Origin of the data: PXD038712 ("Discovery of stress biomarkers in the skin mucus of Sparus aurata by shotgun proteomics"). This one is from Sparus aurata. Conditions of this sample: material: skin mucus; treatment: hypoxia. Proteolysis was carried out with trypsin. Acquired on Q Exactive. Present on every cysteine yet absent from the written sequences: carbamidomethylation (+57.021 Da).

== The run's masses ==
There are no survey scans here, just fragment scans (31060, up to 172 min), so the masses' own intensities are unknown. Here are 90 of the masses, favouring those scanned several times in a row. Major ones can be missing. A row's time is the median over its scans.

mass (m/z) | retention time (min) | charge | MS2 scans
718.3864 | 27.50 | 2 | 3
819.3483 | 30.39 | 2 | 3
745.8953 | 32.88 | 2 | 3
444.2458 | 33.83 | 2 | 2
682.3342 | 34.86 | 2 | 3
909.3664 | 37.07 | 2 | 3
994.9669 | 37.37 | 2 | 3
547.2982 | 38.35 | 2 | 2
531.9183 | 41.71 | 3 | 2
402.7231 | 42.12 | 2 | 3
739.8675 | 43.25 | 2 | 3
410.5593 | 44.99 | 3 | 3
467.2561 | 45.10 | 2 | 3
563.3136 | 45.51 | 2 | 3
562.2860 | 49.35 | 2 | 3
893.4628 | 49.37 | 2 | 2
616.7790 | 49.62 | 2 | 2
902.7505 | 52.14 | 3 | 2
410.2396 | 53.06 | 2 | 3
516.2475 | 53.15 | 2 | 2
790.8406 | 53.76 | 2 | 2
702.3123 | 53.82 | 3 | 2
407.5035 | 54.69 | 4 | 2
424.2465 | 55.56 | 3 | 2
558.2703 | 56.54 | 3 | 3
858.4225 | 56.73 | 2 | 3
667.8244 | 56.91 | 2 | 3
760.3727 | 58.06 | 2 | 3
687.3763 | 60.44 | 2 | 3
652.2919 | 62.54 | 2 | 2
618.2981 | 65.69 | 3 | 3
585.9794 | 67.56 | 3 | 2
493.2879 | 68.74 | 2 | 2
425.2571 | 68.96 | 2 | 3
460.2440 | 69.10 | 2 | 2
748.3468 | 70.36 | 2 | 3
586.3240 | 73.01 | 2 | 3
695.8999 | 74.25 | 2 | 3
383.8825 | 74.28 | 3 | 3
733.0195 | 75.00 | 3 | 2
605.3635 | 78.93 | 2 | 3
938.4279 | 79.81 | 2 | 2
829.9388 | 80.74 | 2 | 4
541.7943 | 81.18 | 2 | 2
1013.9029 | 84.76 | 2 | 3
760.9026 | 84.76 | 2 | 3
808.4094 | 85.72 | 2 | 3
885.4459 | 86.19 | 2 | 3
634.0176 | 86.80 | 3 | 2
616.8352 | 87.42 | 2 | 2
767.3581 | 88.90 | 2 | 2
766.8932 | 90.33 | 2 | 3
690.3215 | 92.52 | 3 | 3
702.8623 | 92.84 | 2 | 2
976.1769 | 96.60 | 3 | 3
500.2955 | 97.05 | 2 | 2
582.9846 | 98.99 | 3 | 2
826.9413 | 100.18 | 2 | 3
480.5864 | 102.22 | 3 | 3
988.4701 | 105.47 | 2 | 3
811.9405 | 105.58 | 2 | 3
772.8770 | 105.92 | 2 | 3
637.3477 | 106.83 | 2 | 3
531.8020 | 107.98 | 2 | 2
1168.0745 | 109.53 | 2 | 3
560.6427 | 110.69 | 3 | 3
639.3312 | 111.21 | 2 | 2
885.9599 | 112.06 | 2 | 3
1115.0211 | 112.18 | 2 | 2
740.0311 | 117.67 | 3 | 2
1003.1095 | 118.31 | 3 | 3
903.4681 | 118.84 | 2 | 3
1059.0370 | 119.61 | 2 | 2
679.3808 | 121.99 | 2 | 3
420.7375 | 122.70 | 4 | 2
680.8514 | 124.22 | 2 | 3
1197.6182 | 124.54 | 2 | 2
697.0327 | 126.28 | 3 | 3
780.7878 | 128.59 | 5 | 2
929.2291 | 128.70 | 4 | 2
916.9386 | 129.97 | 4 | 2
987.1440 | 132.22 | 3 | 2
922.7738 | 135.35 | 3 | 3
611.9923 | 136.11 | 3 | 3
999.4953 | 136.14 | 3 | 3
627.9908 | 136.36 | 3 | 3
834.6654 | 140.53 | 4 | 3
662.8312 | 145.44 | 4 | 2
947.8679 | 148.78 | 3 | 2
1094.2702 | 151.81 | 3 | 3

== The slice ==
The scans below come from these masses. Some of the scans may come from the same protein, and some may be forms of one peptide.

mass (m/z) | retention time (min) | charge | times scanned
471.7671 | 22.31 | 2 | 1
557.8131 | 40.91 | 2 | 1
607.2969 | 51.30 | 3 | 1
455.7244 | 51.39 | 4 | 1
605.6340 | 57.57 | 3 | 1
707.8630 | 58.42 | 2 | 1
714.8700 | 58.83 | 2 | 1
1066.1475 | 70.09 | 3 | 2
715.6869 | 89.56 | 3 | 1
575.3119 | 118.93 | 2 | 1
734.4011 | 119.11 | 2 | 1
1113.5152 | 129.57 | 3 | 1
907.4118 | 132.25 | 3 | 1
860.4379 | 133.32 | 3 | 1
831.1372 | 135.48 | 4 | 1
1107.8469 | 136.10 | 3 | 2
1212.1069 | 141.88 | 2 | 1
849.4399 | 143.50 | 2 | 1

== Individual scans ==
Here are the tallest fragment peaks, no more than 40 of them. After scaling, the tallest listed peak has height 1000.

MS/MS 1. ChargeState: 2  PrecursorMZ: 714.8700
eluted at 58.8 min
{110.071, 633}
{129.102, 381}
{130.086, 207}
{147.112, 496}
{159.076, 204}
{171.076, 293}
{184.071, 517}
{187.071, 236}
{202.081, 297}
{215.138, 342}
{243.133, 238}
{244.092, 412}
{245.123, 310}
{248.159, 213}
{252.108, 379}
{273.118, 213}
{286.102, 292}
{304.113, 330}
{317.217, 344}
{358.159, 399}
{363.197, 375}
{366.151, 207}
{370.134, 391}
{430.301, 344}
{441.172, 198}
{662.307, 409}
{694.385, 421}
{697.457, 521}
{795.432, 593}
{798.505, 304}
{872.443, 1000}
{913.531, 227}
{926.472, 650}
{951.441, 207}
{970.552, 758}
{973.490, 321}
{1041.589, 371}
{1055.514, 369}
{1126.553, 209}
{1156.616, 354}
Proposed peptide: GSGADAGDTPAVLAVK
Probability: 0.99
Alternative assignments: none in contention
Identified fragments: 129.102 [y1-H2O], 130.086 [y1-NH3], 147.112 [y1], 184.071 [b3-H2O], 202.081 [b3], 244.092 [internal GAD], 245.123 [a4], 273.118 [b4], 317.217 [y3], 370.134 [b5-H2O], 430.301 [y4], 441.172 [b6-H2O], 697.457 [y7], 798.505 [y8], 913.531 [y9], 970.552 [y10], 1041.589 [y11], 1156.616 [y12]
Likely also present: IEDVTPIPSDSTR [z=2] - 243.133 [b2], 358.159 [b3], 363.197 [y3], 662.307 [y6], 872.443 [y8], 973.490 [y9]

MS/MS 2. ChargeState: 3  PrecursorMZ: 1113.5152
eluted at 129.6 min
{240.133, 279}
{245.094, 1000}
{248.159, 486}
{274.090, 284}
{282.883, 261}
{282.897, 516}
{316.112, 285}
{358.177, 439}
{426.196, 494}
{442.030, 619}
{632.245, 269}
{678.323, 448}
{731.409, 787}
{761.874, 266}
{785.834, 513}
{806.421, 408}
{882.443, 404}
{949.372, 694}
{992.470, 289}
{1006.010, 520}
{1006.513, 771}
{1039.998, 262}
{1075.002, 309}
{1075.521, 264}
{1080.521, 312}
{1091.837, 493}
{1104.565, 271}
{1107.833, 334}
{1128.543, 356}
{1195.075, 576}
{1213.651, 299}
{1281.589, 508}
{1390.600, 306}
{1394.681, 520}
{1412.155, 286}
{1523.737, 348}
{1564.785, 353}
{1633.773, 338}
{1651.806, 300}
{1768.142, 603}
Proposed peptide: PM[+15.9949]LCGGTSEPAAADAEIQQLCDTVKTEAETK as its M+1 isotope
Probability: 0.80
Alternative assignments: P[+15.9949]MLCGGTSEPAAADAEIQQLCDTVKTEAETK as its M+1 isotope (confidence 0.05)
Too few site-determining ions to place the modification firmly.
Identified fragments, taking the likeliest candidate: 240.133 [internal PAA], 245.094 [b2], 248.159 [y2], 316.112 [internal DAE], 358.177 [b3], 426.196 [internal PAAAD], 632.245 [b6], 678.323 [y6], 761.874 [y13^2+], 806.421 [y7], 882.443 [y15^2+], 949.372 [b9], 1039.998 [y18^2+], 1075.521 [y19^2+], 1091.837 [parent-CH4SO^3+], 1195.075 [y22^2+], 1281.589 [y11], 1394.681 [y12], 1633.773 [y14-NH3]

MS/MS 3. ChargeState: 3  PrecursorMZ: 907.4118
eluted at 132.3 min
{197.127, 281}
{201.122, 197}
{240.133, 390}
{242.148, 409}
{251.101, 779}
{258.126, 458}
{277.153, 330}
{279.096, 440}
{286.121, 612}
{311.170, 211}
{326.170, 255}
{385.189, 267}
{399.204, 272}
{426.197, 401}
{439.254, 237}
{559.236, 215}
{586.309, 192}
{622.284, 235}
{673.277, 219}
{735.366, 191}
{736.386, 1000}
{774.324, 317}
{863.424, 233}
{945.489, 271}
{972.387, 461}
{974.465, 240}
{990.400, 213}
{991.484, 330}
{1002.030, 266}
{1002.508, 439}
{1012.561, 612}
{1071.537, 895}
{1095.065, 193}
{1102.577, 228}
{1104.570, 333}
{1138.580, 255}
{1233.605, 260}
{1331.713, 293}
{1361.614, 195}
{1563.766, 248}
Proposed peptide: [+42.0106]-PM[+15.9949]LCGGTSEPAAADAEIQQLCDTVK
Probability: 0.90
Alternative assignments: none in contention
Identified fragments: 622.284 [y5], 735.366 [y6], 863.424 [y7], 974.465 [y8-NH3], 991.484 [y8], 1104.570 [y9], 1233.605 [y10]

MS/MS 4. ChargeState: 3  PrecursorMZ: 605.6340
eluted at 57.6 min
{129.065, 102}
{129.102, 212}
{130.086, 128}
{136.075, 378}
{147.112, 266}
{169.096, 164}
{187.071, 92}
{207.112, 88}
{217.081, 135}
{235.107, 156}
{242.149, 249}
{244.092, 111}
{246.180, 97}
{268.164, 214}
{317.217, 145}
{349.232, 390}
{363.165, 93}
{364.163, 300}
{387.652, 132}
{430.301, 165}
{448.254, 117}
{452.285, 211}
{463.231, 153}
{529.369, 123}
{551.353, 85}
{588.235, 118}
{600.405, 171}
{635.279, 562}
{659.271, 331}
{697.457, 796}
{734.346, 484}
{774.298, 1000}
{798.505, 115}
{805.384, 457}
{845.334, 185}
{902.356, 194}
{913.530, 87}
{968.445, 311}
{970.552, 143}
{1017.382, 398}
Relative to scan 1, this peptide measures about 386.15 Da heavier. Recurring here: that scan's y1, y3, y4, y7, y8, y9 and y10. Moved by the same mass: scan 1's b3 to 588.235 (b6 here), b4 to 659.271 (b7 here).
Proposed peptide: DDRGSGADAGDTPAVLAVK
Probability: 0.99
Alternative assignments: none in contention
Identified fragments: 129.065 [internal GA], 129.102 [y1-H2O], 130.086 [y1-NH3], 147.112 [y1], 169.096 [internal PA], 187.071 [internal AD], 217.081 [internal DT], 244.092 [internal GAD], 246.180 [y2], 268.164 [internal PAV], 317.217 [y3], 349.232 [y7^2+], 387.652 [b8^2+], 430.301 [y4], 452.285 [internal PAVLA], 529.369 [y5], 551.353 [internal PAVLAV], 588.235 [b6], 600.405 [y6], 659.271 [b7], 697.457 [y7], 774.298 [b8], 798.505 [y8], 845.334 [b9], 902.356 [b10], 913.530 [y9], 970.552 [y10], 1017.382 [b11]

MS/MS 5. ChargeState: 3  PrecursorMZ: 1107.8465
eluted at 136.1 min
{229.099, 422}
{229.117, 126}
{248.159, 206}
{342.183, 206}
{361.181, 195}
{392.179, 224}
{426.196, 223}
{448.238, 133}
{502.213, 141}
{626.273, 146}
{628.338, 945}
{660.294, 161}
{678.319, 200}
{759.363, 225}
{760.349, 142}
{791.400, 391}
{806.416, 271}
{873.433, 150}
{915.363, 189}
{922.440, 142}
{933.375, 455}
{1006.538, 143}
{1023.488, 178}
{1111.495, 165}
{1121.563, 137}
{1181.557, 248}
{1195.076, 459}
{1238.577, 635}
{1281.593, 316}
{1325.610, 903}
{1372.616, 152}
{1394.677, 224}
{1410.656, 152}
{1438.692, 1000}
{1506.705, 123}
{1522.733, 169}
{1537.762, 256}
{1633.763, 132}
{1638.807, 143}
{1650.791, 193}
Proposed peptide: PMLCGGTSEPAAADAEIQQLCDTVKTEAETK
Probability: 0.90
Alternative assignments: none in contention
Identified fragments: 229.099 [b2], 248.159 [y2], 342.183 [b3], 426.196 [internal PAAAD], 448.238 [y4], 502.213 [b4], 806.416 [y7], 873.433 [y15-H2O^2+], 915.363 [b9-H2O], 933.375 [b9], 1006.538 [y9], 1121.563 [y10], 1195.076 [y22^2+], 1281.593 [y11], 1394.677 [y12], 1410.656 [y27^2+], 1522.733 [y13], 1633.763 [y14-NH3], 1650.791 [y14]

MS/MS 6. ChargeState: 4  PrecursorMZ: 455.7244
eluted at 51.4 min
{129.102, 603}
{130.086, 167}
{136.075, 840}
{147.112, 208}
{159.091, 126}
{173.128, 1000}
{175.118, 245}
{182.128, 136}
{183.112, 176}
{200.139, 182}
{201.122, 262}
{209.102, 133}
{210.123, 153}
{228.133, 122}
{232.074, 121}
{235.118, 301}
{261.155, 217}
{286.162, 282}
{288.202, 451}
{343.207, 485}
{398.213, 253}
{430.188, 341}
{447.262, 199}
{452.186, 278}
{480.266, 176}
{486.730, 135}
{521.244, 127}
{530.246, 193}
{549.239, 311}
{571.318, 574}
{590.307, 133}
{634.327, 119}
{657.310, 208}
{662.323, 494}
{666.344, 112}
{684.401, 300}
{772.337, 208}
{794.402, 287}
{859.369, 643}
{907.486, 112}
Proposed peptide: LPHAGGEVSLSDMQHNK
Probability: 0.99
Alternative assignments: none in contention
Identified fragments: 129.102 [y1-H2O], 130.086 [y1-NH3], 147.112 [y1], 210.123 [b4^2+], 261.155 [y2], 398.213 [y3], 430.188 [y7^2+], 486.730 [y8^2+], 521.244 [y9-H2O^2+], 530.246 [y9^2+], 549.239 [internal PHAGGE], 634.327 [a7], 657.310 [y5], 662.323 [b7], 772.337 [y6], 859.369 [y7]

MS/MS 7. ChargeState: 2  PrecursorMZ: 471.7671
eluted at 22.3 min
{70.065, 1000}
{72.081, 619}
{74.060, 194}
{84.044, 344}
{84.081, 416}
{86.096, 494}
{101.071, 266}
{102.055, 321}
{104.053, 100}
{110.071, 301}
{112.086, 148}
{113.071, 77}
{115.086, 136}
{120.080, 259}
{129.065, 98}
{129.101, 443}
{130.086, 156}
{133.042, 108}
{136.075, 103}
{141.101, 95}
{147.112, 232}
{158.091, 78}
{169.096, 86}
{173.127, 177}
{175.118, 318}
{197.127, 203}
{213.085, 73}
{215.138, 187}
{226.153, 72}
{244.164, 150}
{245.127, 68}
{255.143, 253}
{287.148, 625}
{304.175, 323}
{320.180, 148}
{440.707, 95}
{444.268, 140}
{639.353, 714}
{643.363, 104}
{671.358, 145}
Proposed peptide: FRPAAGAPR
Probability: 0.90
Alternative assignments: none in contention
Identified fragments: 70.065 [immonium P], 112.086 [immonium R-NH3], 120.080 [immonium F], 158.091 [y1-NH3], 175.118 [y1], 255.143 [y2-NH3], 287.148 [b2-NH3], 304.175 [b2], 320.180 [y7^2+], 639.353 [y7], 643.363 [a7], 671.358 [b7]

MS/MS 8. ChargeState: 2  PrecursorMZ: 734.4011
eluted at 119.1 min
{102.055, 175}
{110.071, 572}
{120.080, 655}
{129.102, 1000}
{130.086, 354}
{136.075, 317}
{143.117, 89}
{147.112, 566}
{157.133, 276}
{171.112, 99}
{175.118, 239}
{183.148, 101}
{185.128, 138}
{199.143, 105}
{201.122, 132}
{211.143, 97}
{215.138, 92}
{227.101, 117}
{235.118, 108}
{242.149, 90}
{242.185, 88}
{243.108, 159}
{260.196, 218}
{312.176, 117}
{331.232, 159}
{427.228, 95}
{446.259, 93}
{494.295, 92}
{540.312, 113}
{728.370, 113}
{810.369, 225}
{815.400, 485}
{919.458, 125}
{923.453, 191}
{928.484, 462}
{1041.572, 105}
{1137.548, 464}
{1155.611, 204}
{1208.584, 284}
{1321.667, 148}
Proposed peptide: AIQNLISSGVFYR
Probability: 0.99
Alternative assignments: none in contention
Identified fragments: 120.080 [immonium F], 136.075 [immonium Y], 157.133 [a2], 175.118 [y1], 185.128 [b2], 427.228 [b4], 540.312 [b5], 728.370 [y6], 815.400 [y7], 928.484 [y8], 1041.572 [y9], 1155.611 [y10]

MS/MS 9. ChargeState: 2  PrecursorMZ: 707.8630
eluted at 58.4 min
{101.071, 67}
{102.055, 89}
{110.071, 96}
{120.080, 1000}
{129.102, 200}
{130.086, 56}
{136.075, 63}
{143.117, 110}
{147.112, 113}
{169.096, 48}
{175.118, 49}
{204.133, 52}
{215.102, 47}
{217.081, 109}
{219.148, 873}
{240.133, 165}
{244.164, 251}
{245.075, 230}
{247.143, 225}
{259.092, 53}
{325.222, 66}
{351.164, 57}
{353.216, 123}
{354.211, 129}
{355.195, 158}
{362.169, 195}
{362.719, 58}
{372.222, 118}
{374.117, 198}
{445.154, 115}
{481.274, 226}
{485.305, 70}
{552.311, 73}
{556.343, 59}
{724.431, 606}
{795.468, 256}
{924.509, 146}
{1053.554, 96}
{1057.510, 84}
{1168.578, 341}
Proposed peptide: FVDEEAPAAIQPK
Probability: 0.99
Alternative assignments: none in contention
Identified fragments: 101.071 [immonium Q], 102.055 [immonium E], 120.080 [immonium F], 129.102 [y1-H2O], 130.086 [y1-NH3], 147.112 [y1], 169.096 [internal AP], 215.102 [internal VD], 217.081 [internal DE-CO], 219.148 [a2], 240.133 [internal APA], 244.164 [y2], 245.075 [internal DE], 247.143 [b2], 259.092 [internal EE], 353.216 [internal PAAI], 354.211 [y3-H2O], 355.195 [y3-NH3], 362.169 [b3], 362.719 [y7^2+], 372.222 [y3], 374.117 [internal DEE], 445.154 [internal DEEA], 481.274 [internal PAAIQ], 485.305 [y4], 556.343 [y5], 724.431 [y7], 795.468 [y8], 924.509 [y9], 1053.554 [y10], 1168.578 [y11]

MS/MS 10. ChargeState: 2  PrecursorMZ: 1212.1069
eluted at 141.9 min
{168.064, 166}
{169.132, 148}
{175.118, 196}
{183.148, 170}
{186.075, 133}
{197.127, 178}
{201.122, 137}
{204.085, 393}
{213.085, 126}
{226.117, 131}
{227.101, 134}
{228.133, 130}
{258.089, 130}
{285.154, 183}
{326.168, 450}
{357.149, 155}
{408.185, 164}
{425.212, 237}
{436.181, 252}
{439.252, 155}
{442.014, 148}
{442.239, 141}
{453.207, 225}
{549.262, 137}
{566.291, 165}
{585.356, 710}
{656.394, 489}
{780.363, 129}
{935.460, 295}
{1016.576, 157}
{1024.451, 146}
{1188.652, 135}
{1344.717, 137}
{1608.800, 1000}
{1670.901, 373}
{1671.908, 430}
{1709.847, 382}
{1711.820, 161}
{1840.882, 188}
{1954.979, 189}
Proposed peptide: ANNGLLMTPCYTANFVAPEVLK
Probability: 0.90
Alternative assignments: none in contention
Identified fragments: 285.154 [internal NGL], 326.168 [internal PEV], 357.149 [b4], 439.252 [internal PEVL], 453.207 [b5-NH3], 566.291 [b6-NH3], 585.356 [y5], 656.394 [y6], 1016.576 [y9], 1188.652 [y11], 1608.800 [y14], 1709.847 [y15], 1840.882 [y16]

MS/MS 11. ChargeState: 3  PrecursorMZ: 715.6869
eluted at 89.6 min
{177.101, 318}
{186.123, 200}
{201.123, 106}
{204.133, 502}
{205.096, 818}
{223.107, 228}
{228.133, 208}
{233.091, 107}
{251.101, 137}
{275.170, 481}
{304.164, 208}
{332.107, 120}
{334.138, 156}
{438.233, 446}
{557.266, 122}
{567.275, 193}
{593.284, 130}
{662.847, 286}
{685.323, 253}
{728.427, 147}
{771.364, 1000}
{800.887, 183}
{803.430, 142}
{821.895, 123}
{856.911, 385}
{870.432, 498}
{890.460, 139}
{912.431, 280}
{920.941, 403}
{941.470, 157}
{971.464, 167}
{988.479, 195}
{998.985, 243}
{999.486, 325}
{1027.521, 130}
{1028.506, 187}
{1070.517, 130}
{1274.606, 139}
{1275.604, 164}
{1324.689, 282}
Proposed peptide: YSEDINVPTVHSPSEVMIK
Probability: 0.90
Alternative assignments: none in contention
Identified fragments: 223.107 [a2], 233.091 [b2-H2O], 251.101 [b2], 662.847 [y12^2+], 803.430 [y7], 890.460 [y8], 1027.521 [y9], 1324.689 [y12]
Likely also present: FGVQADRVDQSAVGFEYAGK [z=3] - 204.133 [y2], 205.096 [b2], 275.170 [y3], 304.164 [b3], 438.233 [y4], 567.275 [y5], 771.364 [y7], 870.432 [y8], 941.470 [y9], 988.479 [b9], 1028.506 [y10], 1274.606 [b12]

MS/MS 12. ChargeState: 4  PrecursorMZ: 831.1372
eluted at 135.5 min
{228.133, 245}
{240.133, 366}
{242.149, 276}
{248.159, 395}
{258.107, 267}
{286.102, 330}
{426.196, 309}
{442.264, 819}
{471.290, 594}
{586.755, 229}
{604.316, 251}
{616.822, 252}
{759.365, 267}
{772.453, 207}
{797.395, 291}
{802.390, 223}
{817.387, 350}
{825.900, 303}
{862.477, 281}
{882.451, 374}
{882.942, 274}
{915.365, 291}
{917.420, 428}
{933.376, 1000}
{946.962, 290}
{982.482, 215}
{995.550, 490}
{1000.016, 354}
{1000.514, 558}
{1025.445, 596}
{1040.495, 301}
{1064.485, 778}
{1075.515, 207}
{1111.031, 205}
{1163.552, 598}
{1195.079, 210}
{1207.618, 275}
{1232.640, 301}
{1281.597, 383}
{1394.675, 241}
Same neutral mass as scan 5, at another charge. The peaks in common include that scan's b9, y2, y11, y12 and y22^2+.
Proposed peptide: PMLCGGTSEPAAADAEIQQLCDTVKTEAETK
Probability: 0.90
Alternative assignments: none in contention
Identified fragments: 240.133 [internal PAA], 248.159 [y2], 258.107 [internal AAD], 426.196 [internal PAAAD], 817.387 [y14-NH3^2+], 825.900 [y14^2+], 882.451 [y15^2+], 915.365 [b9-H2O], 933.376 [b9], 946.962 [y16^2+], 982.482 [y17^2+], 1075.515 [y19^2+], 1111.031 [y20^2+], 1195.079 [y22^2+], 1281.597 [y11], 1394.675 [y12]

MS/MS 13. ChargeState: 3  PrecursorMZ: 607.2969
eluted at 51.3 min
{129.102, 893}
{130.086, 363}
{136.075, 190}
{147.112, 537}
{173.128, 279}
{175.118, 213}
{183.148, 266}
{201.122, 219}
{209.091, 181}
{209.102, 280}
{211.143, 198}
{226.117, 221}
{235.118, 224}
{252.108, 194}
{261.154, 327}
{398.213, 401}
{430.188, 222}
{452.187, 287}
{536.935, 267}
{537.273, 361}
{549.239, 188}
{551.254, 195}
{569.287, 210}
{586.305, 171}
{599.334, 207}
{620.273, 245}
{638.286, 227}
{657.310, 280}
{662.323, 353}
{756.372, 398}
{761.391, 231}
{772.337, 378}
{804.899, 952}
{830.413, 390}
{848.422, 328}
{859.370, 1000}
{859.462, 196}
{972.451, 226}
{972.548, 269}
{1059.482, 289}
Same neutral mass as scan 6, in a different charge state and at about the same time. Recurring here: that scan's b7, y1, y2, y3, y5, y6, y7 and y7^2+.
Proposed peptide: LPHAGGEVSLSDMQHNK
Probability: 0.99
Alternative assignments: none in contention
Identified fragments: 129.102 [y1-H2O], 130.086 [y1-NH3], 147.112 [y1], 173.128 [internal SL-CO], 183.148 [a2], 201.122 [internal SL], 209.102 [internal HA], 211.143 [b2], 235.118 [internal PH], 252.108 [internal HN], 261.154 [y2], 398.213 [y3], 430.188 [y7^2+], 549.239 [internal PHAGGE], 657.310 [y5], 662.323 [b7], 761.391 [b8], 772.337 [y6], 830.413 [b9-H2O], 848.422 [b9], 859.370 [y7], 972.451 [y8], 1059.482 [y9]

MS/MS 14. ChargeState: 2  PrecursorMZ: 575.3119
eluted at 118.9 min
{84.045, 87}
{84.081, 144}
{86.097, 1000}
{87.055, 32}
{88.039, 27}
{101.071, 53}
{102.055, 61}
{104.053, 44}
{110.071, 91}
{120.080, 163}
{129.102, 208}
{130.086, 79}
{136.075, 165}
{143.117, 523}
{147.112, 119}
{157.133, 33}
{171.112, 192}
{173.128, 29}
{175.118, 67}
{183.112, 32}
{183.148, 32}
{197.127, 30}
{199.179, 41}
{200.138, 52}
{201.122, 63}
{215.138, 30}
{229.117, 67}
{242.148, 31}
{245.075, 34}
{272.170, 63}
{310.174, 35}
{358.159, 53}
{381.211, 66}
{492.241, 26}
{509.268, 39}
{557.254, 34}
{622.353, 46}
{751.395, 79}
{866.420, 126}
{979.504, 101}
Proposed peptide: GILDELQAYK
Probability: 0.99
Alternative assignments: none in contention
Identified fragments: 84.045 [immonium E-H2O], 84.081 [immonium K-NH3], 86.097 [immonium L/I], 88.039 [immonium D], 101.071 [immonium Q], 102.055 [immonium E], 129.102 [y1-H2O], 130.086 [y1-NH3], 136.075 [immonium Y], 143.117 [a2], 147.112 [y1], 171.112 [b2], 201.122 [internal LD-CO], 229.117 [internal LD], 242.148 [internal LQ], 245.075 [internal DE], 310.174 [y2], 358.159 [internal LDE], 381.211 [y3], 492.241 [y4-NH3], 509.268 [y4], 622.353 [y5], 751.395 [y6], 866.420 [y7], 979.504 [y8]

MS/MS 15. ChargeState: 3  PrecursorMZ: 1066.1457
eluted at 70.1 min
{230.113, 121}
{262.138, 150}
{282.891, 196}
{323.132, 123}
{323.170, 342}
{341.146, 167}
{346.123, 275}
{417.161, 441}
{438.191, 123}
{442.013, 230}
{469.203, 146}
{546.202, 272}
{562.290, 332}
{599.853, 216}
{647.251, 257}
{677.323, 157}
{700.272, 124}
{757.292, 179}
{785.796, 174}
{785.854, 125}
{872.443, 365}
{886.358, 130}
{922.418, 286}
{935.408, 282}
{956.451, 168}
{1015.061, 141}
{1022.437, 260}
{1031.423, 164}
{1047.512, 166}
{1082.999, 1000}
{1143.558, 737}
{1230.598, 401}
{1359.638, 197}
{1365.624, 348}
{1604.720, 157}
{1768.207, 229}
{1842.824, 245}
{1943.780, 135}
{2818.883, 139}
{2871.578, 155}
Proposed peptide: unknown

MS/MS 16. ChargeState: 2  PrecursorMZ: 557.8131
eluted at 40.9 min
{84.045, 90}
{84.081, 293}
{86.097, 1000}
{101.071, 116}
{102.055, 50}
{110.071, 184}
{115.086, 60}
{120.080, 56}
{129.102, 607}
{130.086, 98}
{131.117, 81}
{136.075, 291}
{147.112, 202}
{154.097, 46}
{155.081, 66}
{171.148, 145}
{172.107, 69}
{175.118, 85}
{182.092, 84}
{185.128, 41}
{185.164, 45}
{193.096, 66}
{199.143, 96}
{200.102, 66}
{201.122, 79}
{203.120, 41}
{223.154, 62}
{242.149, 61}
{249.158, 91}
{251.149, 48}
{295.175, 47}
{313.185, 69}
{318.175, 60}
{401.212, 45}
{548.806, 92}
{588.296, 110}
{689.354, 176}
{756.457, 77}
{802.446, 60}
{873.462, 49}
Proposed peptide: QALISNGLGNK
Probability: 0.99
Alternative assignments: none in contention
Identified fragments: 84.045 [immonium Q-NH3], 84.081 [immonium K-NH3], 86.097 [immonium L/I], 101.071 [a1], 129.102 [y1-H2O], 130.086 [y1-NH3], 147.112 [y1], 172.107 [a2], 182.092 [b2-H2O], 185.128 [internal AL], 200.102 [b2], 201.122 [internal IS], 295.175 [b3-H2O], 313.185 [b3], 318.175 [y3], 548.806 [parent-H2O^2+], 689.354 [y7]

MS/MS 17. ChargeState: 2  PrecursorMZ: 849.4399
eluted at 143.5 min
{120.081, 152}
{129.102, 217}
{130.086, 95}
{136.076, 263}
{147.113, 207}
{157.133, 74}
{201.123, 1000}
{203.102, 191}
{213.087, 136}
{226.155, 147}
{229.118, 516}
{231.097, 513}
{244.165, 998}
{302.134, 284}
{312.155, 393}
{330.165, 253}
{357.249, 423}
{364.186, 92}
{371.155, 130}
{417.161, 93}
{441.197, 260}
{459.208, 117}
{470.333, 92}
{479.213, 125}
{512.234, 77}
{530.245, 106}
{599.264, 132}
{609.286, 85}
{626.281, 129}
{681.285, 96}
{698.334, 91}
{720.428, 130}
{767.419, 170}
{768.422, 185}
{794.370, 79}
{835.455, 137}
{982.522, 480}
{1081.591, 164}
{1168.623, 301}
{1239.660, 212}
Proposed peptide: DITEASVFDSYILPK
Probability: 0.90
Alternative assignments: none in contention
Identified fragments: 120.081 [immonium F], 129.102 [y1-H2O], 130.086 [y1-NH3], 136.076 [immonium Y], 147.113 [y1], 201.123 [a2], 203.102 [internal TE-CO], 213.087 [internal TE-H2O], 226.155 [y2-H2O], 229.118 [b2], 231.097 [internal TE], 244.165 [y2], 302.134 [internal TEA], 312.155 [b3-H2O], 330.165 [b3], 357.249 [y3], 364.186 [internal SYI], 441.197 [b4-H2O], 459.208 [b4], 470.333 [y4], 479.213 [internal DSYI], 512.234 [b5-H2O], 530.245 [b5], 599.264 [b6-H2O], 698.334 [b7-H2O], 720.428 [y6], 835.455 [y7], 982.522 [y8], 1081.591 [y9], 1168.623 [y10], 1239.660 [y11]

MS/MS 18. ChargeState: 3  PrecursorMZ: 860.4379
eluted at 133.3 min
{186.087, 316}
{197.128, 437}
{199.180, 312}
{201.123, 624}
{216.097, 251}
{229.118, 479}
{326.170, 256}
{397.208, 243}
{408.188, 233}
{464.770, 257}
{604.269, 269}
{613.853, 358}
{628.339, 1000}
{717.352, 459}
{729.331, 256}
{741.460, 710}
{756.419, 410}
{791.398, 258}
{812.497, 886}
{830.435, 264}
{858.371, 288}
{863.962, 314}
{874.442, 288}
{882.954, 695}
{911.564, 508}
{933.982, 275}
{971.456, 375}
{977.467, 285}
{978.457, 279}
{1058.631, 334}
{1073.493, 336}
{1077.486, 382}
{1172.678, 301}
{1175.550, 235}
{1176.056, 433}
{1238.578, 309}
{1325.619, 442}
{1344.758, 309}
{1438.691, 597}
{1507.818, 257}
Relative to scan 10, the neutral mass is about 156.09 Da heavier. Shifted by that mass: scan 10's y5 to 741.460 (y6 here), y6 to 812.497 (y7 here), y9 to 1172.678 (y10 here), y11 to 1344.758 (y12 here).
Proposed peptide: ANNGLLMTPCYTANFVAPEVLKR
Probability: 0.90
Alternative assignments: none in contention
Identified fragments: 186.087 [b2], 326.170 [internal PEV], 397.208 [internal VAPE], 741.460 [y6], 812.497 [y7], 874.442 [y15-NH3^2+], 882.954 [y15^2+], 911.564 [y8], 1058.631 [y9], 1172.678 [y10], 1344.758 [y12], 1507.818 [y13]

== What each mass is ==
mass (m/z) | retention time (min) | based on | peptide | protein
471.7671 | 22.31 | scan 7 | FRPAAGAPR | RPS26
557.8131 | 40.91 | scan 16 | QALISNGLGNK | ALAD
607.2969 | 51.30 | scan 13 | LPHAGGEVSLSDMQHNK | Cystatin-B (A0A671WCN9)
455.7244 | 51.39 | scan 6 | LPHAGGEVSLSDMQHNK | Cystatin-B (A0A671WCN9)
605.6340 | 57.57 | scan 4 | DDRGSGADAGDTPAVLAVK | ALAD
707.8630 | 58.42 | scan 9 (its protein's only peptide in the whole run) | FVDEEAPAAIQPK | RPN2 (rests on one peptide)
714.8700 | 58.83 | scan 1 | GSGADAGDTPAVLAVK | ALAD
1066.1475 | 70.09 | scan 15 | unlabelled | -
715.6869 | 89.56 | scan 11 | YSEDINVPTVHSPSEVMIK | NAD(P)H oxidoreductase RTN4IP1, mitochondrial (A0A671WCM4)
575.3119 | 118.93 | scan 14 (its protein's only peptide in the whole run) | GILDELQAYK | CYRIB (rests on one peptide)
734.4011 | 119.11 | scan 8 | AIQNLISSGVFYR | NAD(P)H oxidoreductase RTN4IP1, mitochondrial (A0A671WCM4)
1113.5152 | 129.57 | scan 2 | PM[+15.9949]LCGGTSEPAAADAEIQQLCDTVKTEAETK as its M+1 isotope (site uncertain) | Cystatin-B (A0A671WCN9)
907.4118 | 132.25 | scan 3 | [+42.0106]-PM[+15.9949]LCGGTSEPAAADAEIQQLCDTVK | Cystatin-B (A0A671WCN9)
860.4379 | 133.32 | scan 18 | ANNGLLMTPCYTANFVAPEVLKR | RPS6KA1
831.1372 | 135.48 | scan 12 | PMLCGGTSEPAAADAEIQQLCDTVKTEAETK | Cystatin-B (A0A671WCN9)
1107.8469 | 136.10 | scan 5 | PMLCGGTSEPAAADAEIQQLCDTVKTEAETK | Cystatin-B (A0A671WCN9)
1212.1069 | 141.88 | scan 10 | ANNGLLMTPCYTANFVAPEVLK | RPS6KA1
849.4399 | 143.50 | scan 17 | DITEASVFDSYILPK | RPS26

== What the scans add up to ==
- Scans 1, 4 and 16: 3 peptides of Delta-aminolevulinic acid dehydratase (ALAD, A0A671XVW2). These scans cover residues 105-123 and 197-207 of its 346 residues.
- Scans 2, 3, 5, 6, 12 and 13: 3 peptides of Cystatin-B (LOC115570104, A0A671WCN9). These scans cover residues 2-32 and 75-91 of its 100 residues.
- Scans 7 and 17: 2 peptides of 40S ribosomal protein S26 (RPS26, A0A671X569). These scans cover residues 52-66 and 101-109 of its 115 residues.
- Scans 8 and 11: 2 peptides of NAD(P)H oxidoreductase RTN4IP1, mitochondrial (LOC115573975, A0A671WCM4). These scans cover residues 68-86 and 337-349 of its 434 residues.
- Scans 10 and 18: 2 peptides of Ribosomal protein S6 kinase (RPS6KA1, A0A671VA79). These scans cover residues 594-616 of its 763 residues.